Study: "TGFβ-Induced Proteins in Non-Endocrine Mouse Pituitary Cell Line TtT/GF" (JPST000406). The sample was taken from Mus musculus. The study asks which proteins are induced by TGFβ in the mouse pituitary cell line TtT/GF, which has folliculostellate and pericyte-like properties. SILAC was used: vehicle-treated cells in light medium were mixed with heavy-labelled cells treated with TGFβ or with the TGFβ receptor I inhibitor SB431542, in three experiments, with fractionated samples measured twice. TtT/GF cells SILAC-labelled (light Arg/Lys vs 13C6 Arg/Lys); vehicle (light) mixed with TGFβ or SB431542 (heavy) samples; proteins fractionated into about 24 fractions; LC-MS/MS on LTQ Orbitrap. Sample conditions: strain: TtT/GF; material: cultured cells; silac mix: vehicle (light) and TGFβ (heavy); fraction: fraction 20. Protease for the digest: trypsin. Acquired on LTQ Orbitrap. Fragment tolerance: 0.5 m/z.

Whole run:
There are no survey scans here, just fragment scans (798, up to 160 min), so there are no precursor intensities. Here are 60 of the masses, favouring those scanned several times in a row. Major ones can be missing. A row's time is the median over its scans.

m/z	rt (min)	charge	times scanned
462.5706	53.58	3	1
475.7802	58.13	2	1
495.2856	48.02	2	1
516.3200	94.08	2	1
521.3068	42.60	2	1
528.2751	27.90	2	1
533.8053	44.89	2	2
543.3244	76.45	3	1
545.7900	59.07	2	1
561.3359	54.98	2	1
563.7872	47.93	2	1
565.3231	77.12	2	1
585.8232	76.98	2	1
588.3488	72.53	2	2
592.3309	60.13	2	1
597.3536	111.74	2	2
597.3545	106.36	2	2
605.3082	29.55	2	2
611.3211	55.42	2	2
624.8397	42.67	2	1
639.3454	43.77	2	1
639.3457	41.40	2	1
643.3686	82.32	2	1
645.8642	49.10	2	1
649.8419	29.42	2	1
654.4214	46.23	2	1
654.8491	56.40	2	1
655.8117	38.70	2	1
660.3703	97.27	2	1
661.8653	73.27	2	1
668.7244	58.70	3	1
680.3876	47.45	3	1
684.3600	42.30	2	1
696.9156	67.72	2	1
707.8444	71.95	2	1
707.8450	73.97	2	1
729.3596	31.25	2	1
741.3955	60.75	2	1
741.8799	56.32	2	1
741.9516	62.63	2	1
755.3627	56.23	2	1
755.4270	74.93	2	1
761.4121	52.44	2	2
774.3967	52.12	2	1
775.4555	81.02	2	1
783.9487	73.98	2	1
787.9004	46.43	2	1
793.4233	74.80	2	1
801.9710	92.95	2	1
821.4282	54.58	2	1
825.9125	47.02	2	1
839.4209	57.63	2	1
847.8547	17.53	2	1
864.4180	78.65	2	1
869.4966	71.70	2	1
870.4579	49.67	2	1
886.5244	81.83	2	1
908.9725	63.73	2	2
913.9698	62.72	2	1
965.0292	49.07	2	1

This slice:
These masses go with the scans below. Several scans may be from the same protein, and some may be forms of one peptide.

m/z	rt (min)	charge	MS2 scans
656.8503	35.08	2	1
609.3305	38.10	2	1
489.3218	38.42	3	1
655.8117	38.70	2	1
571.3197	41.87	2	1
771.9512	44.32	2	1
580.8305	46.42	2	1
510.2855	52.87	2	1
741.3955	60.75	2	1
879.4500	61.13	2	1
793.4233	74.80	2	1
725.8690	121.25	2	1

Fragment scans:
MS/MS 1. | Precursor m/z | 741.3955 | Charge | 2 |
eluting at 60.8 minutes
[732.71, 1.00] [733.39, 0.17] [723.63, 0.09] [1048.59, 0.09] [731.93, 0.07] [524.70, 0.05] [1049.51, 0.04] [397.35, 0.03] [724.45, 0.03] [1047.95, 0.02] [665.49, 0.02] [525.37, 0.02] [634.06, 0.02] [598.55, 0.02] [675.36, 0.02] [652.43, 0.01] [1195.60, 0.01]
Interpretation: QSAFPFESGK[Label:13C(6)]PFK[Label:13C(6)]
Confidence: 0.99
Source protein: Galectin-3 (Lgals3, P16110)
What each peak is:
- 397.35: y(3)
- 524.70: y(9)++
- 634.06: y(11)++
- 665.49: b(12)++
- 675.36: y(6)
- 732.71: precursor-H2O++
- 1048.59: y(9)
- 1049.51: y(9) isotope
- 1195.60: y(10)

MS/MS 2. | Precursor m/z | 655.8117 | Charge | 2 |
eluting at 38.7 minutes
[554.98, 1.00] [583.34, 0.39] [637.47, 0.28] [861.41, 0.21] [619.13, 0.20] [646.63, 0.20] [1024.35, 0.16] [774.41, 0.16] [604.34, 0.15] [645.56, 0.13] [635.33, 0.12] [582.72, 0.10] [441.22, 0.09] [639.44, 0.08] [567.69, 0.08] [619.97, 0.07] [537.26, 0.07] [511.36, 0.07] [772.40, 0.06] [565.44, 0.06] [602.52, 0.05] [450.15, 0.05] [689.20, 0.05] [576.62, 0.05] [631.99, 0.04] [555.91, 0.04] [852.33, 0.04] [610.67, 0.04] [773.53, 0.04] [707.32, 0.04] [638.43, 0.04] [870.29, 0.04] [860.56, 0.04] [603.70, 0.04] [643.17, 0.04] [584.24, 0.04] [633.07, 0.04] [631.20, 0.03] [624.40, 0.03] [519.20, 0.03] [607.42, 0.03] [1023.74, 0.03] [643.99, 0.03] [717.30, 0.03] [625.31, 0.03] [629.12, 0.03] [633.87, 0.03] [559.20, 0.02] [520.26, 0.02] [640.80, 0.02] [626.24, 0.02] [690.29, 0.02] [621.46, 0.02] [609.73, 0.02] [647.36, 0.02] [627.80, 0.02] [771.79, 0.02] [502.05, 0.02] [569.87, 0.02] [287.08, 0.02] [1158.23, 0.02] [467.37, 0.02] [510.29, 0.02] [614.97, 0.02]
Interpretation: TGQYSGIYGC[Carbamidomethyl]AK[Label:13C(6)]
Confidence: 0.99
Source protein: Mitochondrial adenyl nucleotide antiporter SLC25A24 (Slc25a24, Q8BMD8)
What each peak is:
- 441.22: y(4)
- 450.15: b(4)
- 519.20: b(5)-H2O
- 537.26: b(5)
- 604.34: y(5)
- 646.63: precursor-H2O++
- 707.32: b(7)
- 717.30: y(6)
- 774.41: y(7)
- 852.33: b(8)-H2O
- 861.41: y(8)
- 870.29: b(8)
- 1024.35: y(9)

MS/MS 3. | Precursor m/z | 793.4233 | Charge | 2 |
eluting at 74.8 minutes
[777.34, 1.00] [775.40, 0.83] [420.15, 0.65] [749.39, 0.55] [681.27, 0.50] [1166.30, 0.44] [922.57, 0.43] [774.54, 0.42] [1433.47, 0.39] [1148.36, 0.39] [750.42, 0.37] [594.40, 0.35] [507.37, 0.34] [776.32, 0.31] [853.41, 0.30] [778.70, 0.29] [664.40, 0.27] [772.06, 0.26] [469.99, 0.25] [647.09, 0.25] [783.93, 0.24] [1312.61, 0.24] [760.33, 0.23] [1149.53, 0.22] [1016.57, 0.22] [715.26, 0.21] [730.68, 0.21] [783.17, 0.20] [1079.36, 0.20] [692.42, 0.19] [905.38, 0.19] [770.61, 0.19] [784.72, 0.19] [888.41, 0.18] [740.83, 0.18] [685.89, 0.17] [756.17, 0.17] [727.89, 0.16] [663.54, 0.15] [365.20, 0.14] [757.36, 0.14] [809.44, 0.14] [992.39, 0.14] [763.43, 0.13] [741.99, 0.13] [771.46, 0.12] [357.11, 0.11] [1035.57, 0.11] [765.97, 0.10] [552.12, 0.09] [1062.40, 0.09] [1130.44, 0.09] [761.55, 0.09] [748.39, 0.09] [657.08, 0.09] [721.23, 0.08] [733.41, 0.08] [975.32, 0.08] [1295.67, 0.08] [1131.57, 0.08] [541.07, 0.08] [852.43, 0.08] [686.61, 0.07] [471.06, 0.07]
Interpretation: C[Carbamidomethyl]IYNLLQSSSPAVK[Label:13C(6)]
Confidence: 0.99
Source protein: Coatomer subunit beta (Copb1, Q9JIF7)
What each peak is:
- 420.15: y(4)
- 507.37: y(5)
- 594.40: y(6)
- 647.09: b(5)-NH3
- 657.08: y(12)++
- 664.40: b(5) or y(7)-NH3
- 681.27: y(7)
- 749.39: a(6)
- 760.33: b(6)-NH3
- 777.34: b(6)
- 809.44: y(8)
- 888.41: b(7)-NH3
- 905.38: b(7)
- 922.57: y(9)
- 975.32: b(8)-NH3
- 992.39: b(8)
- 1035.57: y(10)
- 1062.40: b(9)-NH3
- 1079.36: b(9)
- 1148.36: b(10)-H2O
- 1166.30: b(10)
- 1295.67: y(12)-NH3
- 1312.61: y(12)
- 1433.47: b(13)

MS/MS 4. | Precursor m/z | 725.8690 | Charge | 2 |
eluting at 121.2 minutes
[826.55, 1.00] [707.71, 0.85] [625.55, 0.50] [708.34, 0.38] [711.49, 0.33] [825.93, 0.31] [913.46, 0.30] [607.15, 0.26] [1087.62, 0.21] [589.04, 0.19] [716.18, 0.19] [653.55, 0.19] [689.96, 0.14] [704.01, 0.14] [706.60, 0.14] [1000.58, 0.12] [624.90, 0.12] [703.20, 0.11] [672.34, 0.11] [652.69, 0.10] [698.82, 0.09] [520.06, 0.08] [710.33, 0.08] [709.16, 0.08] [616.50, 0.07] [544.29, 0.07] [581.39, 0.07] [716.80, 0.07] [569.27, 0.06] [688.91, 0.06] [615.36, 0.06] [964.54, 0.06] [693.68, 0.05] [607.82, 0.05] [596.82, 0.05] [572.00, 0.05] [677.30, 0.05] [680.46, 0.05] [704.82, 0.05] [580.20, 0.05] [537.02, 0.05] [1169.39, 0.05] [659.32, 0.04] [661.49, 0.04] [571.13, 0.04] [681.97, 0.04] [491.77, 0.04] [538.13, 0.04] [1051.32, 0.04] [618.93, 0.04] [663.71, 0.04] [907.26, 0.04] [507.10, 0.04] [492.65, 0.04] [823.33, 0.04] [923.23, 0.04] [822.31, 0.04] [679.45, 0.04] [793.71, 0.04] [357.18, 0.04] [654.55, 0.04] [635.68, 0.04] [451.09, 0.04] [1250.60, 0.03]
Interpretation: SLYSSSPGGAYVTR[Label:13C(6)]
Confidence: 0.99
Source protein: Vimentin (Vim, P20152)
What each peak is:
- 520.06: b(5)-H2O
- 607.15: b(6)-H2O
- 615.36: y(5)
- 625.55: b(6)
- 672.34: y(6)
- 826.55: y(8)
- 913.46: y(9)
- 1000.58: y(10)
- 1087.62: y(11)
- 1250.60: y(12)

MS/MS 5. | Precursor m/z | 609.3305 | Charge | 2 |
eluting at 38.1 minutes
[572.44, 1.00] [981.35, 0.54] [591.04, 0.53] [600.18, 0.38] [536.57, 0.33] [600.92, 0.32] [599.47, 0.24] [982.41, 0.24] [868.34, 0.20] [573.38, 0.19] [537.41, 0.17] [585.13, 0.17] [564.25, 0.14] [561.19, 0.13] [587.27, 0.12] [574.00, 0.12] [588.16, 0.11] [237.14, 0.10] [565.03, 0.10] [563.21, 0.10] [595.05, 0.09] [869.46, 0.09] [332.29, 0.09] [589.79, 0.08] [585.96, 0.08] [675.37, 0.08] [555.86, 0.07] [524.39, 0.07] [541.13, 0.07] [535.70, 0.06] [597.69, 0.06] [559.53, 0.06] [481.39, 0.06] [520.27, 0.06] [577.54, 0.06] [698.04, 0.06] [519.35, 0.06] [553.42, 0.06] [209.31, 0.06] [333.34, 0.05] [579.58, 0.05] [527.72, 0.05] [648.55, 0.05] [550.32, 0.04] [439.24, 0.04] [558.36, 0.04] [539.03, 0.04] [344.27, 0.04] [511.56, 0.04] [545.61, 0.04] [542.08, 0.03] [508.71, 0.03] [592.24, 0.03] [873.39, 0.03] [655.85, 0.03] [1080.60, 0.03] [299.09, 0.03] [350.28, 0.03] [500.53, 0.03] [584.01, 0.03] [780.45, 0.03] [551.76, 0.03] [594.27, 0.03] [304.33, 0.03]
Interpretation: HVIGLQMGSNR[Label:13C(6)]
Confidence: 0.99
Source protein: Transgelin (Tagln, P37804)
What each peak is:
- 237.14: b(2)
- 332.29: b(3)-H2O
- 350.28: b(3)
- 439.24: y(4)
- 520.27: b(5)
- 600.18: precursor-H2O++
- 868.34: y(8)
- 869.46: y(8) isotope
- 981.35: y(9)
- 982.41: y(9) isotope
- 1080.60: y(10)

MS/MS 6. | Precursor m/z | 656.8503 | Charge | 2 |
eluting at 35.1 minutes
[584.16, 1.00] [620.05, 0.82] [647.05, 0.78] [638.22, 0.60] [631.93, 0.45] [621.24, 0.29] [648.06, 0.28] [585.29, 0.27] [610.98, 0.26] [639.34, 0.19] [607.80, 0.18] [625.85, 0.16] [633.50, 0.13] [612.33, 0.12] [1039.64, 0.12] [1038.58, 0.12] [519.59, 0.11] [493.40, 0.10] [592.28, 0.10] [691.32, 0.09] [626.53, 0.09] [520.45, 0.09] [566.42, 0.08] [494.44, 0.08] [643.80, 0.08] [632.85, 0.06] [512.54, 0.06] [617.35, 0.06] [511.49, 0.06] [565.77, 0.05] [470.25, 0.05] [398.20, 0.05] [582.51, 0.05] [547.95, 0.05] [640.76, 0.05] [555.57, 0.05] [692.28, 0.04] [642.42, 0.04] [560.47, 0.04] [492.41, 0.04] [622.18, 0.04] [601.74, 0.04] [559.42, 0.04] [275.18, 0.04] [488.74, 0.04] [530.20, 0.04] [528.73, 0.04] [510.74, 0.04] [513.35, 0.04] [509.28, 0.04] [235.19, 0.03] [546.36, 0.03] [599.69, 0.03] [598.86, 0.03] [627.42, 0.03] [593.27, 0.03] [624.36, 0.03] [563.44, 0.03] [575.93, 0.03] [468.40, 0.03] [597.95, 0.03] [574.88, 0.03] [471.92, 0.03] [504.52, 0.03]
Interpretation: NC[Carbamidomethyl]PHIVVGTPGR[Label:13C(6)]
Confidence: 0.35
Source protein: Spliceosome RNA helicase Ddx39b (Ddx39b, Q9Z1N5), if the peptide is right
What each peak is:
- 275.18: b(2)
- 493.40: y(5)
- 509.28: b(4)
- 592.28: y(6)
- 593.27: y(6) isotope
- 691.32: y(7)
- 692.28: y(7) isotope
- 1038.58: y(10)

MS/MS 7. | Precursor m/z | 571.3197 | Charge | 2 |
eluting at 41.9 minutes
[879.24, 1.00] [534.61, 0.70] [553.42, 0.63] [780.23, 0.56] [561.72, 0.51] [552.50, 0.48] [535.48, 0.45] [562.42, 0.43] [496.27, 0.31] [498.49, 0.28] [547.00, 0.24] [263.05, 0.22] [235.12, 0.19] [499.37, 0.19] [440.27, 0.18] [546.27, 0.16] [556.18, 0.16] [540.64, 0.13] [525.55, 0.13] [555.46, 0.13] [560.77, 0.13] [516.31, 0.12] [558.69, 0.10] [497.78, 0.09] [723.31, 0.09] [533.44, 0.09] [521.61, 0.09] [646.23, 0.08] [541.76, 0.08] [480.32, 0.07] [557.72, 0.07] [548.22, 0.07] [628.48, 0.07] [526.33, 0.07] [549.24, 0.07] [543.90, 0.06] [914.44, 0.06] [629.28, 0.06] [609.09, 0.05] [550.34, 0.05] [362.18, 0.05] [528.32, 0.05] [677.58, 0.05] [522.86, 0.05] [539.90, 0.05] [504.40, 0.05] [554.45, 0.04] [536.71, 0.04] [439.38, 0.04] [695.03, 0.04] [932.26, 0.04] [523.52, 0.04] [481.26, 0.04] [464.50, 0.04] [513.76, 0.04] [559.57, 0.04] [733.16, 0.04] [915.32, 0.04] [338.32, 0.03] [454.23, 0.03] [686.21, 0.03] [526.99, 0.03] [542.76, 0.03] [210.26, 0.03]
Interpretation: VYVGNLGTGAGK[Label:13C(6)]
Confidence: 0.99
Source protein: Serine/arginine-rich splicing factor 7 (Srsf7, Q8BL97)
What each peak is:
- 210.26: y(2)
- 235.12: a(2)
- 263.05: b(2)
- 338.32: y(4)
- 440.27: y(10)++
- 496.27: y(6)
- 516.31: b(5)-NH3
- 521.61: y(11)++
- 562.42: precursor-H2O++
- 646.23: b(6)
- 686.21: b(7)-NH3
- 723.31: y(8)
- 780.23: y(9)
- 879.24: y(10)
- 914.44: b(10)-H2O
- 932.26: b(10)

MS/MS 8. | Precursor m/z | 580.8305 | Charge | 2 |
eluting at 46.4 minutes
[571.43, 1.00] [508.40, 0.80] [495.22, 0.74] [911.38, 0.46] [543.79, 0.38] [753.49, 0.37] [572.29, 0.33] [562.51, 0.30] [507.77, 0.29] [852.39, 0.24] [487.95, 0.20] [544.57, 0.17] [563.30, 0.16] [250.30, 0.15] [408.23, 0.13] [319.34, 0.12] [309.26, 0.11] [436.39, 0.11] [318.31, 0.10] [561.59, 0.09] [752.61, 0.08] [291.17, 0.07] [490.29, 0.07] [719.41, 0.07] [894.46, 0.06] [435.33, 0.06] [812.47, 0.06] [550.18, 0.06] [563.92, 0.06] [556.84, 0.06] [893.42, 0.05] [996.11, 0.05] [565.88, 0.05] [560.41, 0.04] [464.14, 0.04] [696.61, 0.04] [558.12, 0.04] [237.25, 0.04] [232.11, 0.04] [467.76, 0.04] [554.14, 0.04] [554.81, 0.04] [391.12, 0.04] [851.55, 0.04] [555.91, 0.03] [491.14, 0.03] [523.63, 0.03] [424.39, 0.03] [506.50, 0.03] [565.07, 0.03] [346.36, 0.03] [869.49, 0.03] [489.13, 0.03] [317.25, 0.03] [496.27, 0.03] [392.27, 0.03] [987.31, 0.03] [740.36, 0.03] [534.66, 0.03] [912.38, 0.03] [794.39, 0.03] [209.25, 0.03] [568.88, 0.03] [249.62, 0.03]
Interpretation: NGHVGISFVPK[Label:13C(6)]
Confidence: 0.99
Source protein: Filamin-A (Flna, Q8BTM8)
What each peak is:
- 232.11: y(2)-H2O
- 250.30: y(2)
- 291.17: b(3)-H2O
- 309.26: b(3)
- 391.12: b(4)-NH3
- 408.23: b(4)
- 495.22: y(9)++
- 560.41: b(6)-H2O
- 571.43: precursor-H2O++
- 753.49: y(7)
- 794.39: b(8)-H2O
- 812.47: b(8)
- 852.39: y(8)
- 893.42: b(9)-H2O
- 894.46: b(9)-NH3
- 911.38: b(9)
- 912.38: b(9) isotope

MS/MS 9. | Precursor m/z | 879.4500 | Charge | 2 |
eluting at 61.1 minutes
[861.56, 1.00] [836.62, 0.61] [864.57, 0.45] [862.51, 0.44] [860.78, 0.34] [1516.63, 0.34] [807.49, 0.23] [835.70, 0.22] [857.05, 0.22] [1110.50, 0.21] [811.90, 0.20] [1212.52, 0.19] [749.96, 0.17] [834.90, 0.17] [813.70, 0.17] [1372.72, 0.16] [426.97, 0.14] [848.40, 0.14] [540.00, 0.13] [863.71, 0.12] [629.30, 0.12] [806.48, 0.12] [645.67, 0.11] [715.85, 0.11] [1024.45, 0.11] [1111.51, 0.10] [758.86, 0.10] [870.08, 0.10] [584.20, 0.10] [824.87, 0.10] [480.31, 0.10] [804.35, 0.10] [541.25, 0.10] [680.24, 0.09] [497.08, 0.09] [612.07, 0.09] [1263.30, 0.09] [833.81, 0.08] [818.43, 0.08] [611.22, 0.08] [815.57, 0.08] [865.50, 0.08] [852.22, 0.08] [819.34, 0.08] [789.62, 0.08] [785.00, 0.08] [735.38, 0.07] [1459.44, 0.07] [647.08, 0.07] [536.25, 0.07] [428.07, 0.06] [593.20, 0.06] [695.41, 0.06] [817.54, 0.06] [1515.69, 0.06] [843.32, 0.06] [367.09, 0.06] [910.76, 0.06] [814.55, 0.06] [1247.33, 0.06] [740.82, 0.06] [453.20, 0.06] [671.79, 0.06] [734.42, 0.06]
Interpretation: LQGSC[Carbamidomethyl]TSC[Carbamidomethyl]PSSIITLK[Label:13C(6)]
Confidence: 0.99
Source protein: NFU1 iron-sulfur cluster scaffold homolog, mitochondrial (Nfu1, Q9QZ23)
What each peak is:
- 367.09: y(3)
- 480.31: y(4)
- 593.20: y(5)
- 629.30: b(6)-H2O
- 647.08: b(6)
- 680.24: y(6)
- 749.96: y(14)-H2O++
- 758.86: y(14)++
- 864.57: y(8)
- 865.50: y(8) isotope
- 1024.45: y(9)
- 1111.51: y(10)
- 1212.52: y(11)
- 1372.72: y(12)
- 1516.63: y(14)

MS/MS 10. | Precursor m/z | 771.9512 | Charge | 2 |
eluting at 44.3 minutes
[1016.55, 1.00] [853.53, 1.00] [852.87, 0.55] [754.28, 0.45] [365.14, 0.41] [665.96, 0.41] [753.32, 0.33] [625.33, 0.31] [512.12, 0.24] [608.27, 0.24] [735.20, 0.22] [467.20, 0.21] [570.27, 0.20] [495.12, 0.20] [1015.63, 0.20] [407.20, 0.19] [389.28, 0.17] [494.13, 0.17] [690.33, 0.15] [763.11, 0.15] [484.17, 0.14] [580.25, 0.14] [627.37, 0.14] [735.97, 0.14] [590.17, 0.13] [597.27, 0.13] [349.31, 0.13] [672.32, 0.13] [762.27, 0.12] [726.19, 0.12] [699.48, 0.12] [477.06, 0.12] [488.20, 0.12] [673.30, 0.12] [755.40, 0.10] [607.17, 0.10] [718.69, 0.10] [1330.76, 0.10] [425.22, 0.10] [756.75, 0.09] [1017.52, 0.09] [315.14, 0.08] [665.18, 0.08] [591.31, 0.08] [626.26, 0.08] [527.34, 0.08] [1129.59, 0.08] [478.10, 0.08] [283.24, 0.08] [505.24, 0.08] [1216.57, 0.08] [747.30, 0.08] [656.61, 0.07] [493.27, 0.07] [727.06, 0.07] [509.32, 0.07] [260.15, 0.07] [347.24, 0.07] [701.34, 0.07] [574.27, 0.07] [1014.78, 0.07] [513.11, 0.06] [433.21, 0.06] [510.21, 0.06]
Interpretation: LVNSLYPEGSK[Label:13C(6)]PVK[Label:13C(6)]
Confidence: 0.99
Source protein: Transgelin (Tagln, P37804)
What each peak is:
- 349.31: y(3)
- 509.32: b(5)-H2O
- 527.34: b(5)
- 570.27: y(5)
- 627.37: y(6)
- 665.96: y(12)++
- 672.32: b(6)-H2O
- 690.33: b(6)
- 763.11: precursor-H2O++
- 853.53: y(8)
- 1016.55: y(9)
- 1017.52: y(9) isotope
- 1129.59: y(10)
- 1216.57: y(11)
- 1330.76: y(12)

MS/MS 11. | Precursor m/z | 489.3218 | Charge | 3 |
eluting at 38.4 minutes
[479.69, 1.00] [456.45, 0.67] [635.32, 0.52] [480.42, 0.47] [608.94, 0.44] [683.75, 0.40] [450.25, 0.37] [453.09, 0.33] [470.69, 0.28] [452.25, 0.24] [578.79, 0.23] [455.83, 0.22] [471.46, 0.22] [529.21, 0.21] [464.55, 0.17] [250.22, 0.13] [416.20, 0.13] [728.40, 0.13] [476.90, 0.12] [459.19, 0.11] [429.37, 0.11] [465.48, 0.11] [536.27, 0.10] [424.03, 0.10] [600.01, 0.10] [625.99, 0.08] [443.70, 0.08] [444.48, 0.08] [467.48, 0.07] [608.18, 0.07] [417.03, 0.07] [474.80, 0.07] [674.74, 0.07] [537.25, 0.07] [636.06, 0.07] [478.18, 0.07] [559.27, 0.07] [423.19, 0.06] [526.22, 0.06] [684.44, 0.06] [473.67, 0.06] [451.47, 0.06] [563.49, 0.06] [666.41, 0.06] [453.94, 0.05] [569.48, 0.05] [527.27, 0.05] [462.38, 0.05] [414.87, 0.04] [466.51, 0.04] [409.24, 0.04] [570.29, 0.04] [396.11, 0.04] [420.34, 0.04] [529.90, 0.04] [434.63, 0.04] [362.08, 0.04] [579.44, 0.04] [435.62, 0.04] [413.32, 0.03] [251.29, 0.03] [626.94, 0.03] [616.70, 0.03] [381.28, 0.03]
Interpretation: unknown

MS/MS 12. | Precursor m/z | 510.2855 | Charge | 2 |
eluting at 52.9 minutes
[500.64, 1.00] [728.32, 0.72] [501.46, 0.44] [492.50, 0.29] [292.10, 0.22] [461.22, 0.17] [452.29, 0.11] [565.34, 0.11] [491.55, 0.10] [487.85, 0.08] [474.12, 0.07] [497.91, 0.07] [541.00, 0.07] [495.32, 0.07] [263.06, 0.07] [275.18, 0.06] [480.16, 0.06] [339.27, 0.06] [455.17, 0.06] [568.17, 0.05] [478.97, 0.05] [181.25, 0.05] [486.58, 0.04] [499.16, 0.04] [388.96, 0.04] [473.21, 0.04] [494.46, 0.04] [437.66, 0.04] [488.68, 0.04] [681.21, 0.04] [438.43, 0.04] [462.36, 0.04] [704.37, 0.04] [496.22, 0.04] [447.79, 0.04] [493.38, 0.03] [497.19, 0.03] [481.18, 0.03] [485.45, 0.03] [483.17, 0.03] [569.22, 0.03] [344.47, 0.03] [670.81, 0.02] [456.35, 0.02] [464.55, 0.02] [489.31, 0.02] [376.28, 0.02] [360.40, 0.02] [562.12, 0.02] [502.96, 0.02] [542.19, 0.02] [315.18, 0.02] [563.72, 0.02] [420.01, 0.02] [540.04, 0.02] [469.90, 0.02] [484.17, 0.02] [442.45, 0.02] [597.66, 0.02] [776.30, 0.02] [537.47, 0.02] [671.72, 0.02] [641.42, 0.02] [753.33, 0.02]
Interpretation: YQYLLTGR[Label:13C(6)]
Confidence: 0.98
Source protein: Metalloproteinase inhibitor 3 (Timp3, P39876)
What each peak is:
- 181.25: y(1)
- 275.18: b(2)-NH3
- 292.10: b(2)
- 339.27: y(3)
- 452.29: y(4)
- 455.17: b(3)
- 456.35: b(3) isotope
- 565.34: y(5)
- 568.17: b(4)
- 569.22: b(4) isotope
- 681.21: b(5)
- 728.32: y(6)

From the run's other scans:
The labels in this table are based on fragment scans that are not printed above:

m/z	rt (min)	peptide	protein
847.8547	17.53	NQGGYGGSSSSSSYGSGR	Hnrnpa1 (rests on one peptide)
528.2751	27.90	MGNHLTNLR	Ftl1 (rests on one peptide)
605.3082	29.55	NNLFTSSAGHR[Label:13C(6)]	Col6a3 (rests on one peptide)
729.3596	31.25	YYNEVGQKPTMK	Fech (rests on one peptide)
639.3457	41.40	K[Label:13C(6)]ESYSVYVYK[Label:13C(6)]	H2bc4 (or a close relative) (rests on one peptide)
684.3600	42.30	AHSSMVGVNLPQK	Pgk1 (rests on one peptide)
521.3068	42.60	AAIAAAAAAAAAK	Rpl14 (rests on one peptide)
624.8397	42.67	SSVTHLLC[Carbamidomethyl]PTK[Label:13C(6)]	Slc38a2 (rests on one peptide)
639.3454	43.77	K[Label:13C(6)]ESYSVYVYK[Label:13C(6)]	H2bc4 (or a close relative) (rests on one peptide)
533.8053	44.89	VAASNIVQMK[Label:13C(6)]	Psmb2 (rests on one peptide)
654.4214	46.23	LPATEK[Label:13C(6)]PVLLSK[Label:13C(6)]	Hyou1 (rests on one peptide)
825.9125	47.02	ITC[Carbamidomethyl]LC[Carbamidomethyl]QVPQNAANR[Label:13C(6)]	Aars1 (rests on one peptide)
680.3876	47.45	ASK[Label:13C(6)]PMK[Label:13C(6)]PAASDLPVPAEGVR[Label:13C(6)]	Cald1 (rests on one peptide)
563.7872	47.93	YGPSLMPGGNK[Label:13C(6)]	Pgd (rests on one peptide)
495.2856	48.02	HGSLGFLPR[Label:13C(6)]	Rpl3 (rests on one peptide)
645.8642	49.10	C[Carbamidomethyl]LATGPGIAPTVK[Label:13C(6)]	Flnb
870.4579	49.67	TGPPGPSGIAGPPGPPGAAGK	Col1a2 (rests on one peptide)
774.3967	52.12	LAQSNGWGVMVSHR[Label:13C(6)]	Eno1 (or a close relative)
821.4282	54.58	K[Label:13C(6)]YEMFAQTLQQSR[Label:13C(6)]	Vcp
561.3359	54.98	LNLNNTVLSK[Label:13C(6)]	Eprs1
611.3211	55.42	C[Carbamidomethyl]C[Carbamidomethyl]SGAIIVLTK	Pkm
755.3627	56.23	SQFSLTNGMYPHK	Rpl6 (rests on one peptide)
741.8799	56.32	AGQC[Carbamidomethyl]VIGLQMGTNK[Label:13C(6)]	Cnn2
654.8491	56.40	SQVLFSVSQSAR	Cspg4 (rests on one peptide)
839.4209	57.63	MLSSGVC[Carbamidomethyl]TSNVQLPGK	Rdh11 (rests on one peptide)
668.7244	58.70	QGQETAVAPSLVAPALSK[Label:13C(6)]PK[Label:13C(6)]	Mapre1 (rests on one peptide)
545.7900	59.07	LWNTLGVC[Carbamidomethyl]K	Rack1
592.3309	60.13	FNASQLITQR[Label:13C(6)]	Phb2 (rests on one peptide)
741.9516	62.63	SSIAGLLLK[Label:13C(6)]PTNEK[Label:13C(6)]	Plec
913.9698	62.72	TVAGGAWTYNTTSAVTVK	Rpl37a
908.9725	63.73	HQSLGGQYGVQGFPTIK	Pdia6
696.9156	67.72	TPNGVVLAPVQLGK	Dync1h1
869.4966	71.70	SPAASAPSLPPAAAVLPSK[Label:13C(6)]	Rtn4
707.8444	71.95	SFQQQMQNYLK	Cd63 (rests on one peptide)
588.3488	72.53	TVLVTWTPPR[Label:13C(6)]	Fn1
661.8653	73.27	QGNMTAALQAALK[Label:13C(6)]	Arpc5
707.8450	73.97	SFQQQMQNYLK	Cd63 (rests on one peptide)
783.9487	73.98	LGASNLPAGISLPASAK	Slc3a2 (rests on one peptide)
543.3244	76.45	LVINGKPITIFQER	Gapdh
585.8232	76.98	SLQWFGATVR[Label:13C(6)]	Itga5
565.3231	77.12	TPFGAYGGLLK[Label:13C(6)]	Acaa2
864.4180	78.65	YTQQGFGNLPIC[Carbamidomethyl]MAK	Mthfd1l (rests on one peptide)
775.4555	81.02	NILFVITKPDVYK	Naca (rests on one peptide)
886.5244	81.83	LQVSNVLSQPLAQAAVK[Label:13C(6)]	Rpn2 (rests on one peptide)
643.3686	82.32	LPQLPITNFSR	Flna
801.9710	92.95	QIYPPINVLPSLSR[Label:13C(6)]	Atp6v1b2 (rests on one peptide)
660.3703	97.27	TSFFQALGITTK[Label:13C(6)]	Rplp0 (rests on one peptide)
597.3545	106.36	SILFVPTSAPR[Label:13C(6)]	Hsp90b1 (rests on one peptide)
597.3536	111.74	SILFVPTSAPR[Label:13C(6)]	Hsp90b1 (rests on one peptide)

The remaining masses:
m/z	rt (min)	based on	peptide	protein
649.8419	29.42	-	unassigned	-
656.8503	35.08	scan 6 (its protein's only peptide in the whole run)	NC[Carbamidomethyl]PHIVVGTPGR[Label:13C(6)] (only a guess)	Ddx39b, if the peptide is right (rests on one peptide)
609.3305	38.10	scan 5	HVIGLQMGSNR[Label:13C(6)]	Tagln
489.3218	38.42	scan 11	unassigned	-
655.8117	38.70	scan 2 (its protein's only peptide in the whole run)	TGQYSGIYGC[Carbamidomethyl]AK[Label:13C(6)]	Slc25a24 (rests on one peptide)
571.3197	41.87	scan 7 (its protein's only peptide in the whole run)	VYVGNLGTGAGK[Label:13C(6)]	Srsf7 (rests on one peptide)
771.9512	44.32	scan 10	LVNSLYPEGSK[Label:13C(6)]PVK[Label:13C(6)]	Tagln
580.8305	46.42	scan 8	NGHVGISFVPK[Label:13C(6)]	Flna
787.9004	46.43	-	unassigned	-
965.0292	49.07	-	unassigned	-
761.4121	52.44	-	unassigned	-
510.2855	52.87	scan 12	YQYLLTGR[Label:13C(6)]	Timp3
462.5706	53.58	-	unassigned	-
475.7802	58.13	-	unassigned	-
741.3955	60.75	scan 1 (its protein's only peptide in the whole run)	QSAFPFESGK[Label:13C(6)]PFK[Label:13C(6)]	Lgals3 (rests on one peptide)
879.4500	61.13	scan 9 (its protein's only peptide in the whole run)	LQGSC[Carbamidomethyl]TSC[Carbamidomethyl]PSSIITLK[Label:13C(6)]	Nfu1 (rests on one peptide)
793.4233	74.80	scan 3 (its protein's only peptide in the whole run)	C[Carbamidomethyl]IYNLLQSSSPAVK[Label:13C(6)]	Copb1 (rests on one peptide)
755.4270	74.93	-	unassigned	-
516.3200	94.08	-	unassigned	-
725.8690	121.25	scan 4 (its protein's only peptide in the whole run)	SLYSSSPGGAYVTR[Label:13C(6)]	Vim (rests on one peptide)

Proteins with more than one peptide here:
- Scans 5 and 10: 2 peptides of Transgelin (Tagln, P37804). These scans cover residues 65-78 and 173-183 of its 201 residues.